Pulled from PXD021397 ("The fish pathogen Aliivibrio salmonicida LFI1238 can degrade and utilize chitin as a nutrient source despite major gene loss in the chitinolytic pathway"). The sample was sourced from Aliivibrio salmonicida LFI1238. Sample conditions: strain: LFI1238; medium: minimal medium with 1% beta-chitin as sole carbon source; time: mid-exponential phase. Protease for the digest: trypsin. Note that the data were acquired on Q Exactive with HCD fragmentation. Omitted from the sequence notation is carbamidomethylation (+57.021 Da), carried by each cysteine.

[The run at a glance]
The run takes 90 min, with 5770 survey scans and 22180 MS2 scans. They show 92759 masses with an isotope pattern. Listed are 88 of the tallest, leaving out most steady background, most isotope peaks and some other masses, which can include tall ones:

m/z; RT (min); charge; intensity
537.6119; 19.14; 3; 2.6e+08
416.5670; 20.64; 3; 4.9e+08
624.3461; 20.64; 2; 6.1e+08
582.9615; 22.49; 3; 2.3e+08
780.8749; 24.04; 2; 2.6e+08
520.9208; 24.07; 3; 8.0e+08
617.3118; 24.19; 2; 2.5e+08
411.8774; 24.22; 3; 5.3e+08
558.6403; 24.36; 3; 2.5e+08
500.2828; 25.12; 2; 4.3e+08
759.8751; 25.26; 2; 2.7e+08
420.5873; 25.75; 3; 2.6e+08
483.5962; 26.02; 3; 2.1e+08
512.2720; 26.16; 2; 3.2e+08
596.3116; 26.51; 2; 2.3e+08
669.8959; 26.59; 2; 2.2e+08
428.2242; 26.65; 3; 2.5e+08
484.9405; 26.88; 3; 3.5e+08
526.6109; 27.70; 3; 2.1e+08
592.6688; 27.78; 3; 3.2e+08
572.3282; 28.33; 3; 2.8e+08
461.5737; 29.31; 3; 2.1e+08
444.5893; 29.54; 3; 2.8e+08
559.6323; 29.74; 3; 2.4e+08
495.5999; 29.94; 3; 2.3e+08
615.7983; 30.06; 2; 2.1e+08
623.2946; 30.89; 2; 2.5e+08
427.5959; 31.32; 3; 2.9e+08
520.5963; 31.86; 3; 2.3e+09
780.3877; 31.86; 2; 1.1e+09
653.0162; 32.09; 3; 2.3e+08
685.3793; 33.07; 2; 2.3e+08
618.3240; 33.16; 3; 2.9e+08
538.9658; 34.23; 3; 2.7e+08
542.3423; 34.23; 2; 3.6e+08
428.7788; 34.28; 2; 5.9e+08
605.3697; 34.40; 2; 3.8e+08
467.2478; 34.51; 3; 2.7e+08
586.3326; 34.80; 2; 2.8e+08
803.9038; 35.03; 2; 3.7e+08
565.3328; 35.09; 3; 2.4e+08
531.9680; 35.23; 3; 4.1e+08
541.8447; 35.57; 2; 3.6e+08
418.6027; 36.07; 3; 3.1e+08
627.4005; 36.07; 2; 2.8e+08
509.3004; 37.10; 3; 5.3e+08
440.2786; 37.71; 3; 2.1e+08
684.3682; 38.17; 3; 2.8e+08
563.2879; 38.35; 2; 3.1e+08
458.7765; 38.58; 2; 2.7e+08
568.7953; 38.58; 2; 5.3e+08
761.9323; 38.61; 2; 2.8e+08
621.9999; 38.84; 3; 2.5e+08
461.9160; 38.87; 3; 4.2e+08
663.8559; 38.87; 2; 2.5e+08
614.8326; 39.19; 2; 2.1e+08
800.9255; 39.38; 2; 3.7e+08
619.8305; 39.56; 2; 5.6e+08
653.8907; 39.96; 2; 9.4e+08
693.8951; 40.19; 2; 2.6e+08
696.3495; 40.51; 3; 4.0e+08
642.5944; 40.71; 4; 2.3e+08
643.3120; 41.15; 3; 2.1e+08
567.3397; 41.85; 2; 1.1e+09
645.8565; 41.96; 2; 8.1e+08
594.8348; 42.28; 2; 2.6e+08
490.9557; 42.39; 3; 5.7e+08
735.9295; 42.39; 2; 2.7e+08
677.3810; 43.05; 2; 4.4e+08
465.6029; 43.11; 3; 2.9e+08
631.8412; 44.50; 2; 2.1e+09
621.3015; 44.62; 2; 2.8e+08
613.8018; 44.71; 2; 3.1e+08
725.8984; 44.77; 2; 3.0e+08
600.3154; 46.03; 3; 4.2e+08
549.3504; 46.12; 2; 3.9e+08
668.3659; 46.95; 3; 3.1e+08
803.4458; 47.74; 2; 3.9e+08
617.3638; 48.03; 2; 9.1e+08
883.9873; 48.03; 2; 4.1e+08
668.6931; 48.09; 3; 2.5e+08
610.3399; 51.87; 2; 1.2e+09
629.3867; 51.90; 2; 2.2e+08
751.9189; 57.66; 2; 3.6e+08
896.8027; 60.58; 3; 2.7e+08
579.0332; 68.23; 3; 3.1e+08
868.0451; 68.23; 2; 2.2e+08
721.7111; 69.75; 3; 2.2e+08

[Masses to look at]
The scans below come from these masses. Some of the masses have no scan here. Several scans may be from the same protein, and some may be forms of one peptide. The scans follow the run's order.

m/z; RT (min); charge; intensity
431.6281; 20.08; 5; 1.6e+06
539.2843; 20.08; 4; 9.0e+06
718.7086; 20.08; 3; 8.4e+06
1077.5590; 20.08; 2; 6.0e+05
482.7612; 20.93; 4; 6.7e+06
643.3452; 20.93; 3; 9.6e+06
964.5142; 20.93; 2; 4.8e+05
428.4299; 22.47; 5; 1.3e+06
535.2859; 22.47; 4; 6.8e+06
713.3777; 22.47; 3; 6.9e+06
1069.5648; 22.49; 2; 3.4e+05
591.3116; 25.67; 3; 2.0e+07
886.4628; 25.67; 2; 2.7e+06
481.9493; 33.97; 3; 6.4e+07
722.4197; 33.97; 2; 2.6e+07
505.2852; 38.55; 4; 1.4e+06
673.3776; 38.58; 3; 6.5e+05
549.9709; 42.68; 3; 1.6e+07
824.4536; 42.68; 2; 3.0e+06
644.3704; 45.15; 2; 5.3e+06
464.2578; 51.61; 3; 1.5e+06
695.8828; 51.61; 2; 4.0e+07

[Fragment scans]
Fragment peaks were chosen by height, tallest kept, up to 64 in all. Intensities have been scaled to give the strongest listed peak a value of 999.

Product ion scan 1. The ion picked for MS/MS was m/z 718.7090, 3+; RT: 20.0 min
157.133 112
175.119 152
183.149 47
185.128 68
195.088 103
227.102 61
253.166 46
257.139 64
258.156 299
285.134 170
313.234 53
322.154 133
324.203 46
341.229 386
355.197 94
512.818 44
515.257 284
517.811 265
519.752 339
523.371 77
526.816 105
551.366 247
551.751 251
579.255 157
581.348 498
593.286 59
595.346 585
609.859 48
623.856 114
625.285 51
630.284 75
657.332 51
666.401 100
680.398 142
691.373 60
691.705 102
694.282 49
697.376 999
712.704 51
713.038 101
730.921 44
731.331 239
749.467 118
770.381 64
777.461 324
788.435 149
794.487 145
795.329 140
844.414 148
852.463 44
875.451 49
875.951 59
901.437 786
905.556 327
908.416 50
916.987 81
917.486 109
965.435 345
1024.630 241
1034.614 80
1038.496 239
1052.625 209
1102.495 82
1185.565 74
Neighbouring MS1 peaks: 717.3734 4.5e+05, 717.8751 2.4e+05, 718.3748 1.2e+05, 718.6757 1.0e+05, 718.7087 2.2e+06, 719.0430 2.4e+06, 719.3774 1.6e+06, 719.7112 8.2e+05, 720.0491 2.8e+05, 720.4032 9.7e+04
Sequences that fit:
* ALRPLPEKFHGLTDQEM[+15.9949]R (confidence 99%)
Assigned peaks:
157.133  a2
175.119  y1
185.128  b2
195.088  int. HG
227.102  int. PE
257.139  int. FH-CO
258.156  y2-CH4SO
285.134  int. FH
313.234  a3
322.154  y2
324.203  b3-NH3
341.229  b3
355.197  int. PEK
515.257  y4-CH4SO
517.811  b9-H2O++
519.752  y9-CH4SO++
523.371  a5
526.816  b9++
551.366  b5
551.751  y9++
579.255  y4
593.286  y10-CH4SO++
595.346  b10++
623.856  b11++
625.285  y10++
630.284  y5-CH4SO
657.332  y16+++
680.398  b12++
694.282  y5
697.376  prec-CH4SO+++
712.704  prec-H2O+++
713.038  prec-NH3+++
730.921  b13++
731.331  y6-CH4SO
749.467  a7
777.461  b7
788.435  b14++
795.329  y6
844.414  y7-CH4SO
852.463  b15++
901.437  y8-CH4SO
905.556  b8
908.416  y7
916.987  b16++
917.486  b16++ M+1
965.435  y8
1024.630  a9
1034.614  b9-H2O
1038.496  y9-CH4SO
1052.625  b9
1102.495  y9
1185.565  y10-CH4SO

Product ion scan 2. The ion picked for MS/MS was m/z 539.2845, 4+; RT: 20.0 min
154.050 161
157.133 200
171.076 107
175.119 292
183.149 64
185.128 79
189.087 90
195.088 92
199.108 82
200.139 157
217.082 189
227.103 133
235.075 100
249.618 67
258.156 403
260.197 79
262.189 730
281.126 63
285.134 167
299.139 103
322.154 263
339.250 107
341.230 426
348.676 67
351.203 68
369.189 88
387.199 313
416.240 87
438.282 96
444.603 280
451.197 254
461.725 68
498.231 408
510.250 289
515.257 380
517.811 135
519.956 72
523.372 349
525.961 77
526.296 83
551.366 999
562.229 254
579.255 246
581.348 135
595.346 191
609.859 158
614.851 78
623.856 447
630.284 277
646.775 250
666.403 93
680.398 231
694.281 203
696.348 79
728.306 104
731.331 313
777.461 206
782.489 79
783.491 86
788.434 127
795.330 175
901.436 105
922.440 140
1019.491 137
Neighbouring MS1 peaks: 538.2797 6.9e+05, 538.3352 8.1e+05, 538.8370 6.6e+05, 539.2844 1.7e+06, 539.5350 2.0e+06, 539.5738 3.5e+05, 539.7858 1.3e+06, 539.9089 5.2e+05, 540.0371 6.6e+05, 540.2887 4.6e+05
Same neutral mass as scan 1, at another charge and at about the same time. Shared peaks include that scan's b11++, b12++, b14++, y1, y2, y4, y5 and y6.
Sequences that fit:
* ALRPLPEKFHGLTDQEM[+15.9949]R (confidence 99%)
Assigned peaks:
157.133  a2
175.119  y1
185.128  b2
189.087  int. TD-CO
195.088  int. HG
199.108  int. PE-CO
217.082  int. TD
227.103  int. PE
258.156  y2-CH4SO
281.126  y4-H2O++
285.134  int. FH
322.154  y2
341.230  b3
387.199  y3-CH4SO
416.240  b11+++
438.282  b4
451.197  y3
515.257  y4-CH4SO
517.811  b9-H2O++
523.372  a5
525.961  b14+++
526.296  b14+++ M+1
551.366  b5
562.229  y4-NH3
579.255  y4
595.346  b10++
614.851  b11-H2O++
623.856  b11++
630.284  y5-CH4SO
680.398  b12++
694.281  y5
696.348  int. PEKFHG
731.331  y6-CH4SO
777.461  b7
788.434  b14++
795.330  y6
901.436  y8-CH4SO

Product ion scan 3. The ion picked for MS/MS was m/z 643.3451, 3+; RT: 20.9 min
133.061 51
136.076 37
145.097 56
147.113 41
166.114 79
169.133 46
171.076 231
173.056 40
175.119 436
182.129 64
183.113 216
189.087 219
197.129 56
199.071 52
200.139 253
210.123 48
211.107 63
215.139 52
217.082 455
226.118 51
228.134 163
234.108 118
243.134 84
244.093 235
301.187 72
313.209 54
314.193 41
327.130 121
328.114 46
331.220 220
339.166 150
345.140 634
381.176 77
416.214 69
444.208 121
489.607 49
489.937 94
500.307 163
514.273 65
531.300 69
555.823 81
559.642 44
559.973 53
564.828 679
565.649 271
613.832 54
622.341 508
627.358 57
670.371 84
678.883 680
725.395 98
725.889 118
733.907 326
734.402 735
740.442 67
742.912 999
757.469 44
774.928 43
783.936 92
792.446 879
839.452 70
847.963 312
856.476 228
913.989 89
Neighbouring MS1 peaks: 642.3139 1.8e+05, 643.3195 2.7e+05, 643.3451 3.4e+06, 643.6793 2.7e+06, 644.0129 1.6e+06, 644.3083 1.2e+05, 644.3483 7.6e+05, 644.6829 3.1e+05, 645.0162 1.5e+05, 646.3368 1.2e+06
Sequences that fit:
* TDQVQLDENKLIAERR (confidence 99%)
Assigned peaks:
166.114  y2++
175.119  y1
189.087  a2
199.071  b2-H2O
200.139  int. QV-CO
217.082  b2
228.134  int. QV
244.093  int. DQ
313.209  y2-H2O
314.193  y2-NH3
327.130  b3-H2O
328.114  b3-NH3
331.220  y2
345.140  b3
416.214  a4
444.208  b4
500.307  y8++
514.273  y4-NH3
531.300  y4
555.823  y9-H2O++
564.828  y9++
613.832  y10-NH3++
622.341  y10++
627.358  y5-NH3
670.371  y11-NH3++
678.883  y11++
733.907  y12-H2O++
734.402  y12-NH3++
740.442  y6-NH3
742.912  y12++
757.469  y6
783.936  y13-NH3++
792.446  y13++
847.963  y14-NH3++
856.476  y14++
913.989  y15++

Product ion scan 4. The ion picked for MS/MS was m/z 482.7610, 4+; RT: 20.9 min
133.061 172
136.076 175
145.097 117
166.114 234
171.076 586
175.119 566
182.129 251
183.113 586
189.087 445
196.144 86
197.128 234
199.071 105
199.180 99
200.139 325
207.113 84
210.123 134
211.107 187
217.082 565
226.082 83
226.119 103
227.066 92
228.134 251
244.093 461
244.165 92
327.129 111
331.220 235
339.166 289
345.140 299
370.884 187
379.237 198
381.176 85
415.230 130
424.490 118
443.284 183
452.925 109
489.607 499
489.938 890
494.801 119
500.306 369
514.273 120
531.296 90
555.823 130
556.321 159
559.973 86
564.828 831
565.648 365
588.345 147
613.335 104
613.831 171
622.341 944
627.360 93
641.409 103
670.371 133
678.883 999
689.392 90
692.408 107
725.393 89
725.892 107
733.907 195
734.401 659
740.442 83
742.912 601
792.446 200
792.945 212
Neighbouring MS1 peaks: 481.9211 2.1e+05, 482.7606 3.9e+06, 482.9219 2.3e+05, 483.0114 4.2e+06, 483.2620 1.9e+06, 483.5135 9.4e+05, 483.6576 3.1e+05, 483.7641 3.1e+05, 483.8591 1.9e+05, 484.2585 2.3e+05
Same neutral mass as scan 3, in a different charge state and at about the same time. Recurring here: that scan's y2++, y4, y8++, y9++, y10++, y11++, y12++ and y13++.
Sequences that fit:
* TDQVQLDENKLIAERR (confidence 99%)
Assigned peaks:
166.114  y2++
175.119  y1
189.087  a2
199.071  b2-H2O
200.139  int. QV-CO
217.082  b2
228.134  int. QV
244.093  int. DQ
327.129  b3-H2O
331.220  y2
345.140  b3
379.237  y6++
415.230  y10+++
443.284  y7++
452.925  y11+++
500.306  y8++
514.273  y4-NH3
531.296  y4
555.823  y9-H2O++
556.321  y9-H2O++ M+1
564.828  y9++
613.335  y10-H2O++
613.831  y10-NH3++
622.341  y10++
627.360  y5-NH3
670.371  y11-NH3++
678.883  y11++
733.907  y12-H2O++
734.401  y12-NH3++
740.442  y6-NH3
742.912  y12++
792.446  y13++
792.945  y13++ M+1

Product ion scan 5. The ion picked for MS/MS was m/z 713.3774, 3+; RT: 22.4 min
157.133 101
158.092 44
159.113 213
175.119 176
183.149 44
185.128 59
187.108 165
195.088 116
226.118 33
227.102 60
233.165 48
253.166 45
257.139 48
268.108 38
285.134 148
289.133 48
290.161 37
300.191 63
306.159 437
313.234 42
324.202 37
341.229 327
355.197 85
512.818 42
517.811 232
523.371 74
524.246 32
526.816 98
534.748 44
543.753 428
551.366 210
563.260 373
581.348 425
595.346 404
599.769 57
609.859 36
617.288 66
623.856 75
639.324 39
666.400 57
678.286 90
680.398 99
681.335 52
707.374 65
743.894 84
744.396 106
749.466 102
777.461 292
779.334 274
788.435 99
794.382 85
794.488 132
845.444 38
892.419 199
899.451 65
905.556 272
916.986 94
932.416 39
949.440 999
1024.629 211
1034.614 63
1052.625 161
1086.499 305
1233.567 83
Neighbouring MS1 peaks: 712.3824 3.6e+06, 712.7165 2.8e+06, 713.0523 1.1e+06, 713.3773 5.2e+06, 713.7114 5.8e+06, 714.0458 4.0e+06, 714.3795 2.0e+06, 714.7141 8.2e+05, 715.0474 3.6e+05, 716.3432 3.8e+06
Against scan 1, the neutral mass is about 15.99 Da lighter. Recurring here: scan 1's b9, b9++, b10++, b11++, b12++, b14++, b16++ and y1. Shifted by that mass: scan 1's y2 to 306.159, y4 to 563.260, y5 to 678.286, y6 to 779.334, y7 to 892.419.
Sequences that fit:
* ALRPLPEKFHGLTDQEMR (confidence 99%)
Assigned peaks:
157.133  a2
158.092  y1-NH3
175.119  y1
185.128  b2
195.088  int. HG
227.102  int. PE
257.139  int. FH-CO
285.134  int. FH
289.133  y2-NH3
306.159  y2
313.234  a3
324.202  b3-NH3
341.229  b3
355.197  int. PEK
517.811  b9-H2O++
523.371  a5
526.816  b9++
534.748  y9-H2O++
543.753  y9++
551.366  b5
563.260  y4
595.346  b10++
617.288  y10++
623.856  b11++
639.324  int. PEKFH
678.286  y5
680.398  b12++
681.335  y11++
707.374  prec-H2O+++
749.466  a7
777.461  b7
779.334  y6
788.435  b14++
794.382  y13++
892.419  y7
899.451  y15++
905.556  b8
916.986  b16++
932.416  y8-NH3
949.440  y8
1024.629  a9
1034.614  b9-H2O
1052.625  b9
1086.499  y9
1233.567  y10

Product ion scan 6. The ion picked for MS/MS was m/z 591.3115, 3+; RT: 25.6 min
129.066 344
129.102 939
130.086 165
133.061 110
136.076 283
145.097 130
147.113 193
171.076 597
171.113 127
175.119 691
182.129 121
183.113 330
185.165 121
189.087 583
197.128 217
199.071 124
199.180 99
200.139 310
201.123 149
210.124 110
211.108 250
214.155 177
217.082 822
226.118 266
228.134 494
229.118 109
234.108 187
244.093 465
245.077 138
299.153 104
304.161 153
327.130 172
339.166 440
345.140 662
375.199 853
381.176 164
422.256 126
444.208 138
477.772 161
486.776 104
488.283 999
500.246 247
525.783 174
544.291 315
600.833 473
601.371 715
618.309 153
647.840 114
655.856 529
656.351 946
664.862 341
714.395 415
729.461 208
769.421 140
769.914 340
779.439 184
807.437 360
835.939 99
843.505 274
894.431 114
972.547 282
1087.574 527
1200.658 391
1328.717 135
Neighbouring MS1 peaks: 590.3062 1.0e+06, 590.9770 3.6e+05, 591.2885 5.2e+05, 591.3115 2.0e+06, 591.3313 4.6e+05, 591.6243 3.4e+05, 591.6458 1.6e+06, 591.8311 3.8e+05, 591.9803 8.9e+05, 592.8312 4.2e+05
Relative to scan 3, this peptide measures about 156.10 Da lighter. Recurring here: that scan's b2, b3, b4 and y1. Shifted by that mass, divided by the ion's charge: that scan's y4 to 375.199 (y3 here), y6 to 601.371 (y5 here), y8++ to 422.256 (y7++ here), y9++ to 486.776 (y8++ here), y10++ to 544.291 (y9++ here).
Sequences that fit:
* TDQVQLDENKLIAER (confidence 99%)
Assigned peaks:
175.119  y1
189.087  a2
199.071  b2-H2O
200.139  int. QV-CO
201.123  int. LD-CO
217.082  b2
228.134  int. QV
229.118  int. LD
244.093  int. DQ
245.077  int. DE
304.161  y2
327.130  b3-H2O
345.140  b3
375.199  y3
422.256  y7++
444.208  b4
477.772  y8-H2O++
486.776  y8++
488.283  y4
544.291  y9++
600.833  y10++
601.371  y5
655.856  y11-H2O++
656.351  y11-NH3++
664.862  y11++
714.395  y12++
729.461  y6
769.421  y13-H2O++
769.914  y13-NH3++
835.939  y14++
843.505  y7
972.547  y8
1087.574  y9
1200.658  y10
1328.717  y11

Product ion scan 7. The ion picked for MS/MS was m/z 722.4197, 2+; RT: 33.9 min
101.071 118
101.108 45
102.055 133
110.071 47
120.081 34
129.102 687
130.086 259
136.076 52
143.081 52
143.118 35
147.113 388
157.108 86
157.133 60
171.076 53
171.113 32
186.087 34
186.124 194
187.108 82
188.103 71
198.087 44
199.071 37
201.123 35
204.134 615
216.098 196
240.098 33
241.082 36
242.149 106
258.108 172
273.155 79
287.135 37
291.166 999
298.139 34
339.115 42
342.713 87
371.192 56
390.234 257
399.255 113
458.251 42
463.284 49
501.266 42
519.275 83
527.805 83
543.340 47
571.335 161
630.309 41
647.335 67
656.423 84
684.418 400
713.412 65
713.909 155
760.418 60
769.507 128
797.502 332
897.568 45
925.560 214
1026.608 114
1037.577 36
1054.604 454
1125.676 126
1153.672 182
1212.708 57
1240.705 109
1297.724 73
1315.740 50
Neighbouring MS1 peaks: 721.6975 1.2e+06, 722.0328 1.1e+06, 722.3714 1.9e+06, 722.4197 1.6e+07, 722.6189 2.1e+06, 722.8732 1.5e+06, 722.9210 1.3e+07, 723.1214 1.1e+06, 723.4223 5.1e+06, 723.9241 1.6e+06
Sequences that fit:
* RGPFLLIQEVSGK (confidence 99%)
Assigned peaks:
101.071  imm Q
101.108  imm K
102.055  imm E
120.081  imm F
129.102  y1-H2O
130.086  y1-NH3
147.113  y1
186.124  y2-H2O
187.108  y2-NH3
204.134  y2
240.098  int. QE-H2O
242.149  int. IQ
258.108  int. QE
273.155  y3-H2O
291.166  y3
342.713  b6++
371.192  int. IQE
390.234  y4
399.255  b7++
458.251  b4
463.284  b8++
501.266  y5-H2O
519.275  y5
527.805  b9++
543.340  a5
571.335  b5
630.309  y6-NH3
647.335  y6
656.423  a6
684.418  b6
713.412  prec-H2O++
713.909  prec-NH3++
760.418  y7
769.507  a7
797.502  b7
897.568  a8
925.560  b8
1026.608  a9
1037.577  b9-NH3
1054.604  b9
1125.676  a10
1153.672  b10
1212.708  y11-H2O
1240.705  b11
1297.724  b12

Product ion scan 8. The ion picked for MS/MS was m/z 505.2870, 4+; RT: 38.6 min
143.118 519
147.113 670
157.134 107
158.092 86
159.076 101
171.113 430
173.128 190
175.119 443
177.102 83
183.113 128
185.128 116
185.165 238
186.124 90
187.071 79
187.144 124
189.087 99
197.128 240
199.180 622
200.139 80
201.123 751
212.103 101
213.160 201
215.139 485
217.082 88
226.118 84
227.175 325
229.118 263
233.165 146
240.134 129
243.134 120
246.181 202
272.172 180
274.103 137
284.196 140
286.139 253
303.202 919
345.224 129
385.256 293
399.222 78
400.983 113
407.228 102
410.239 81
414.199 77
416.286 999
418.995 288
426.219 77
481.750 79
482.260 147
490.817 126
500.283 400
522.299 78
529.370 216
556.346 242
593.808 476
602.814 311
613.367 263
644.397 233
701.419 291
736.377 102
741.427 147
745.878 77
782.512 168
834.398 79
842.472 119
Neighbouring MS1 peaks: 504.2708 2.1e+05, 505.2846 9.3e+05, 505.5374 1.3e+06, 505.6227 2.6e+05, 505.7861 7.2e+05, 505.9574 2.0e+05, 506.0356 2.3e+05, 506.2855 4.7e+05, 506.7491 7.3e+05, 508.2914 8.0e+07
Sequences that fit:
* ELKEKYQGLDIGDIIGVK (confidence 99%)
Assigned peaks:
147.113  y1
215.139  a2
243.134  b2
246.181  y2
284.196  int. IIG
286.139  int. GLD
303.202  y3
399.222  int. GLDI
414.199  int. QGLD
416.286  y4
482.260  b4-H2O
529.370  y5
593.808  b10-H2O++
602.814  b10++
644.397  y6
701.419  y7
736.377  b13-H2O++

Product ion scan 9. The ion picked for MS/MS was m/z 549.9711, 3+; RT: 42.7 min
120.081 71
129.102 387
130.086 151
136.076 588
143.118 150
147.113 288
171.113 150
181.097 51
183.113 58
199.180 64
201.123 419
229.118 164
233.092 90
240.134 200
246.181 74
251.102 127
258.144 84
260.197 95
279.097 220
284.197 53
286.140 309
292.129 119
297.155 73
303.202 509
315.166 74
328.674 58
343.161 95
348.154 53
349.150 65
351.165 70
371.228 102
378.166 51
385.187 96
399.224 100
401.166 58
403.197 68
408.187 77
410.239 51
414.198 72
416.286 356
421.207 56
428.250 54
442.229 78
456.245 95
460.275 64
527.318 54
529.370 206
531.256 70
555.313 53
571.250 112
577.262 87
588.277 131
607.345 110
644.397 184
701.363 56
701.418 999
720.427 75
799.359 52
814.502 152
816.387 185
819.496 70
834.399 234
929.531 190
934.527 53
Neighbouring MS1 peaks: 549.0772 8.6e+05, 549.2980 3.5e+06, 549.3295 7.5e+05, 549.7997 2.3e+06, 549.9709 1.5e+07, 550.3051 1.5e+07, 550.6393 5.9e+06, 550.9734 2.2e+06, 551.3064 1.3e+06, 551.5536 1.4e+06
Relative to scan 8, this peptide measures about 370.23 Da lighter. Recurring here: scan 8's y1, y2, y3, y4, y5, y6 and y7.
Sequences that fit:
* EKYQGLDIGDIIGVK (confidence 99%)
Assigned peaks:
129.102  y1-H2O
130.086  y1-NH3
136.076  imm Y
143.118  int. GL-CO
147.113  y1
171.113  int. GL
201.123  int. LD-CO
229.118  int. LD
240.134  b2-H2O
246.181  y2
258.144  b2
284.197  int. IIG
286.140  int. GLD
292.129  int. YQ
303.202  y3
349.150  int. YQG
399.224  int. GLDI
401.166  int. DIGD
403.197  b3-H2O
414.198  int. QGLD
416.286  y4
421.207  b3
529.370  y5
531.256  b4-H2O
588.277  b5-H2O
644.397  y6
701.363  b6-H2O
701.418  y7
814.502  y8
816.387  b7-H2O
834.399  b7
929.531  y9

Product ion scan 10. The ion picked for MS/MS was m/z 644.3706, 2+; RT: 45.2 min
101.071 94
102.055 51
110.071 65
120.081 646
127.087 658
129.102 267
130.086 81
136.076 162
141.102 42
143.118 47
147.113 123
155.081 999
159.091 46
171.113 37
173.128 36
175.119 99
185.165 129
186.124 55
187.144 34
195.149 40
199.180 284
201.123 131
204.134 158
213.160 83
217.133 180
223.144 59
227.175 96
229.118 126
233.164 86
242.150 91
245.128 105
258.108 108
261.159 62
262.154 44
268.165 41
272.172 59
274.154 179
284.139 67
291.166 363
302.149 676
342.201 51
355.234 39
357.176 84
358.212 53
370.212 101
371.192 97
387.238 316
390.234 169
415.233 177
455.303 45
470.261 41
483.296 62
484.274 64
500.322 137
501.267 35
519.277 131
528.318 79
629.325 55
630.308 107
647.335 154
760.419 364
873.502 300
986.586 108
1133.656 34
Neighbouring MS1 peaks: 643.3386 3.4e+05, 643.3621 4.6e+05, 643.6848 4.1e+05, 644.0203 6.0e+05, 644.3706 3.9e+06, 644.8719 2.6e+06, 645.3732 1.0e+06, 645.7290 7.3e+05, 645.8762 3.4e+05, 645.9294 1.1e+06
Against scan 7, the neutral mass is about 156.10 Da lighter. The peaks in common include scan 7's y1, y2, y3, y4, y5, y6 and y7. Shifted by that mass: scan 7's b4 to 302.149 (b3 here), b5 to 415.233 (b4 here), b6 to 528.318 (b5 here).
Sequences that fit:
* GPFLLIQEVSGK (confidence 99%)
Assigned peaks:
101.071  imm Q
102.055  imm E
120.081  imm F
127.087  a2
129.102  y1-H2O
130.086  y1-NH3
147.113  y1
155.081  b2
186.124  y2-H2O
199.180  int. LL-CO
201.123  int. EV-CO
204.134  y2
217.133  int. PF-CO
227.175  int. LL
229.118  int. EV
233.164  int. FL-CO
242.150  int. IQ
245.128  int. PF
258.108  int. QE
261.159  int. FL
274.154  a3
284.139  b3-H2O
291.166  y3
302.149  b3
355.234  int. LIQ
357.176  int. QEV
358.212  int. PFL
371.192  int. IQE
387.238  a4
390.234  y4
415.233  b4
470.261  int. IQEV
484.274  int. LIQE
500.322  a5
501.267  y5-H2O
519.277  y5
528.318  b5
629.325  y6-H2O
630.308  y6-NH3
647.335  y6
760.419  y7
873.502  y8
986.586  y9
1133.656  y10

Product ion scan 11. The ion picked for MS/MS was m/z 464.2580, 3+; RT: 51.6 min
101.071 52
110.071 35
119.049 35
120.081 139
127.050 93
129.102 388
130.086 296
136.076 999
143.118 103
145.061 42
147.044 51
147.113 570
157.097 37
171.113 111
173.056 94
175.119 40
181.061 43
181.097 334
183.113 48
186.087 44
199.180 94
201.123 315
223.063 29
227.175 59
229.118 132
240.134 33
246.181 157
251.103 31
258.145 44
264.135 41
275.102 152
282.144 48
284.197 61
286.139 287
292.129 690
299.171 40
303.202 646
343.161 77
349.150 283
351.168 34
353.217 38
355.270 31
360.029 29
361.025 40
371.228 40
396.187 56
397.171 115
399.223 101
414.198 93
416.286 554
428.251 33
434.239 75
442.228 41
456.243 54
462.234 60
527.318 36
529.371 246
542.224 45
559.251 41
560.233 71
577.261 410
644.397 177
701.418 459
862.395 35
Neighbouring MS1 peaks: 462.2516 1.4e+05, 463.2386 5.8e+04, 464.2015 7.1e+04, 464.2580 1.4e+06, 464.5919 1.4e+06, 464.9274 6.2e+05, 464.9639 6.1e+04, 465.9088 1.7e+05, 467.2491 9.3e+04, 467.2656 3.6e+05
Against scan 9, this peptide measures about 257.14 Da lighter. The peaks in common include scan 9's y1, y2, y3, y4, y5, y6 and y7. Shifted by that mass: that scan's b7 to 577.261 (b5 here).
Sequences that fit:
* YQGLDIGDIIGVK (confidence 99%)
Assigned peaks:
101.071  imm Q
129.102  y1-H2O
130.086  y1-NH3
136.076  imm Y
143.118  int. GL-CO
145.061  int. GD-CO
147.113  y1
157.097  int. GV
171.113  int. GL
173.056  int. GD
186.087  int. QG
199.180  int. II-CO
201.123  int. LD-CO
227.175  int. II
229.118  int. LD
246.181  y2
264.135  a2
275.102  b2-NH3
284.197  int. IIG
286.139  int. GLD
292.129  b2
299.171  int. QGL
303.202  y3
349.150  b3
399.223  int. GLDI
414.198  int. QGLD
416.286  y4
434.239  a4
462.234  b4
529.371  y5
559.251  b5-H2O
560.233  b5-NH3
577.261  b5
644.397  y6
701.418  y7
862.395  b8

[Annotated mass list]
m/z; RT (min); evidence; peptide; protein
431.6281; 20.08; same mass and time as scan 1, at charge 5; ALRPLPEKFHGLTDQEM[+15.9949]R; lysS
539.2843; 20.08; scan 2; ALRPLPEKFHGLTDQEM[+15.9949]R; lysS
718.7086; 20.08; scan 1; ALRPLPEKFHGLTDQEM[+15.9949]R; lysS
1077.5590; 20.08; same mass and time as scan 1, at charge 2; ALRPLPEKFHGLTDQEM[+15.9949]R; lysS
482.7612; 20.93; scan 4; TDQVQLDENKLIAERR; lysS
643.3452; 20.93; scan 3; TDQVQLDENKLIAERR; lysS
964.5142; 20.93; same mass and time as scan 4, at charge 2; TDQVQLDENKLIAERR; lysS
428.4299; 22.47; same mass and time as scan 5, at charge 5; ALRPLPEKFHGLTDQEMR; lysS
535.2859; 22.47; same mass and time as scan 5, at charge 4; ALRPLPEKFHGLTDQEMR; lysS
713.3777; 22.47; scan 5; ALRPLPEKFHGLTDQEMR; lysS
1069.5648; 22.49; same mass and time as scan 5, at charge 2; ALRPLPEKFHGLTDQEMR; lysS
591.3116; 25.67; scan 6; TDQVQLDENKLIAER; lysS
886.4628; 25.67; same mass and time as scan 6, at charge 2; TDQVQLDENKLIAER; lysS
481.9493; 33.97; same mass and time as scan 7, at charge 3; RGPFLLIQEVSGK; lysS
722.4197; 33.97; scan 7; RGPFLLIQEVSGK; lysS
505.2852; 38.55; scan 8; ELKEKYQGLDIGDIIGVK; lysS
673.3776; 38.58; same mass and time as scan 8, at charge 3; ELKEKYQGLDIGDIIGVK; lysS
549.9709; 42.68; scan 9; EKYQGLDIGDIIGVK; lysS
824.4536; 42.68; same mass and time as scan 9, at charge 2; EKYQGLDIGDIIGVK; lysS
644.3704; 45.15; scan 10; GPFLLIQEVSGK; lysS
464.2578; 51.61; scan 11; YQGLDIGDIIGVK; lysS
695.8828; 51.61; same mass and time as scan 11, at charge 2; YQGLDIGDIIGVK; lysS

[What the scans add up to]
- Scans 1, 2, 3, 4, 5, 6, 7, 8, 9, 10 and 11: 8 peptides of Lysine--tRNA ligase (lysS, B6EMX2). These scans cover residues 2-17, 74-86, 98-115 and 139-156 of its 501 residues.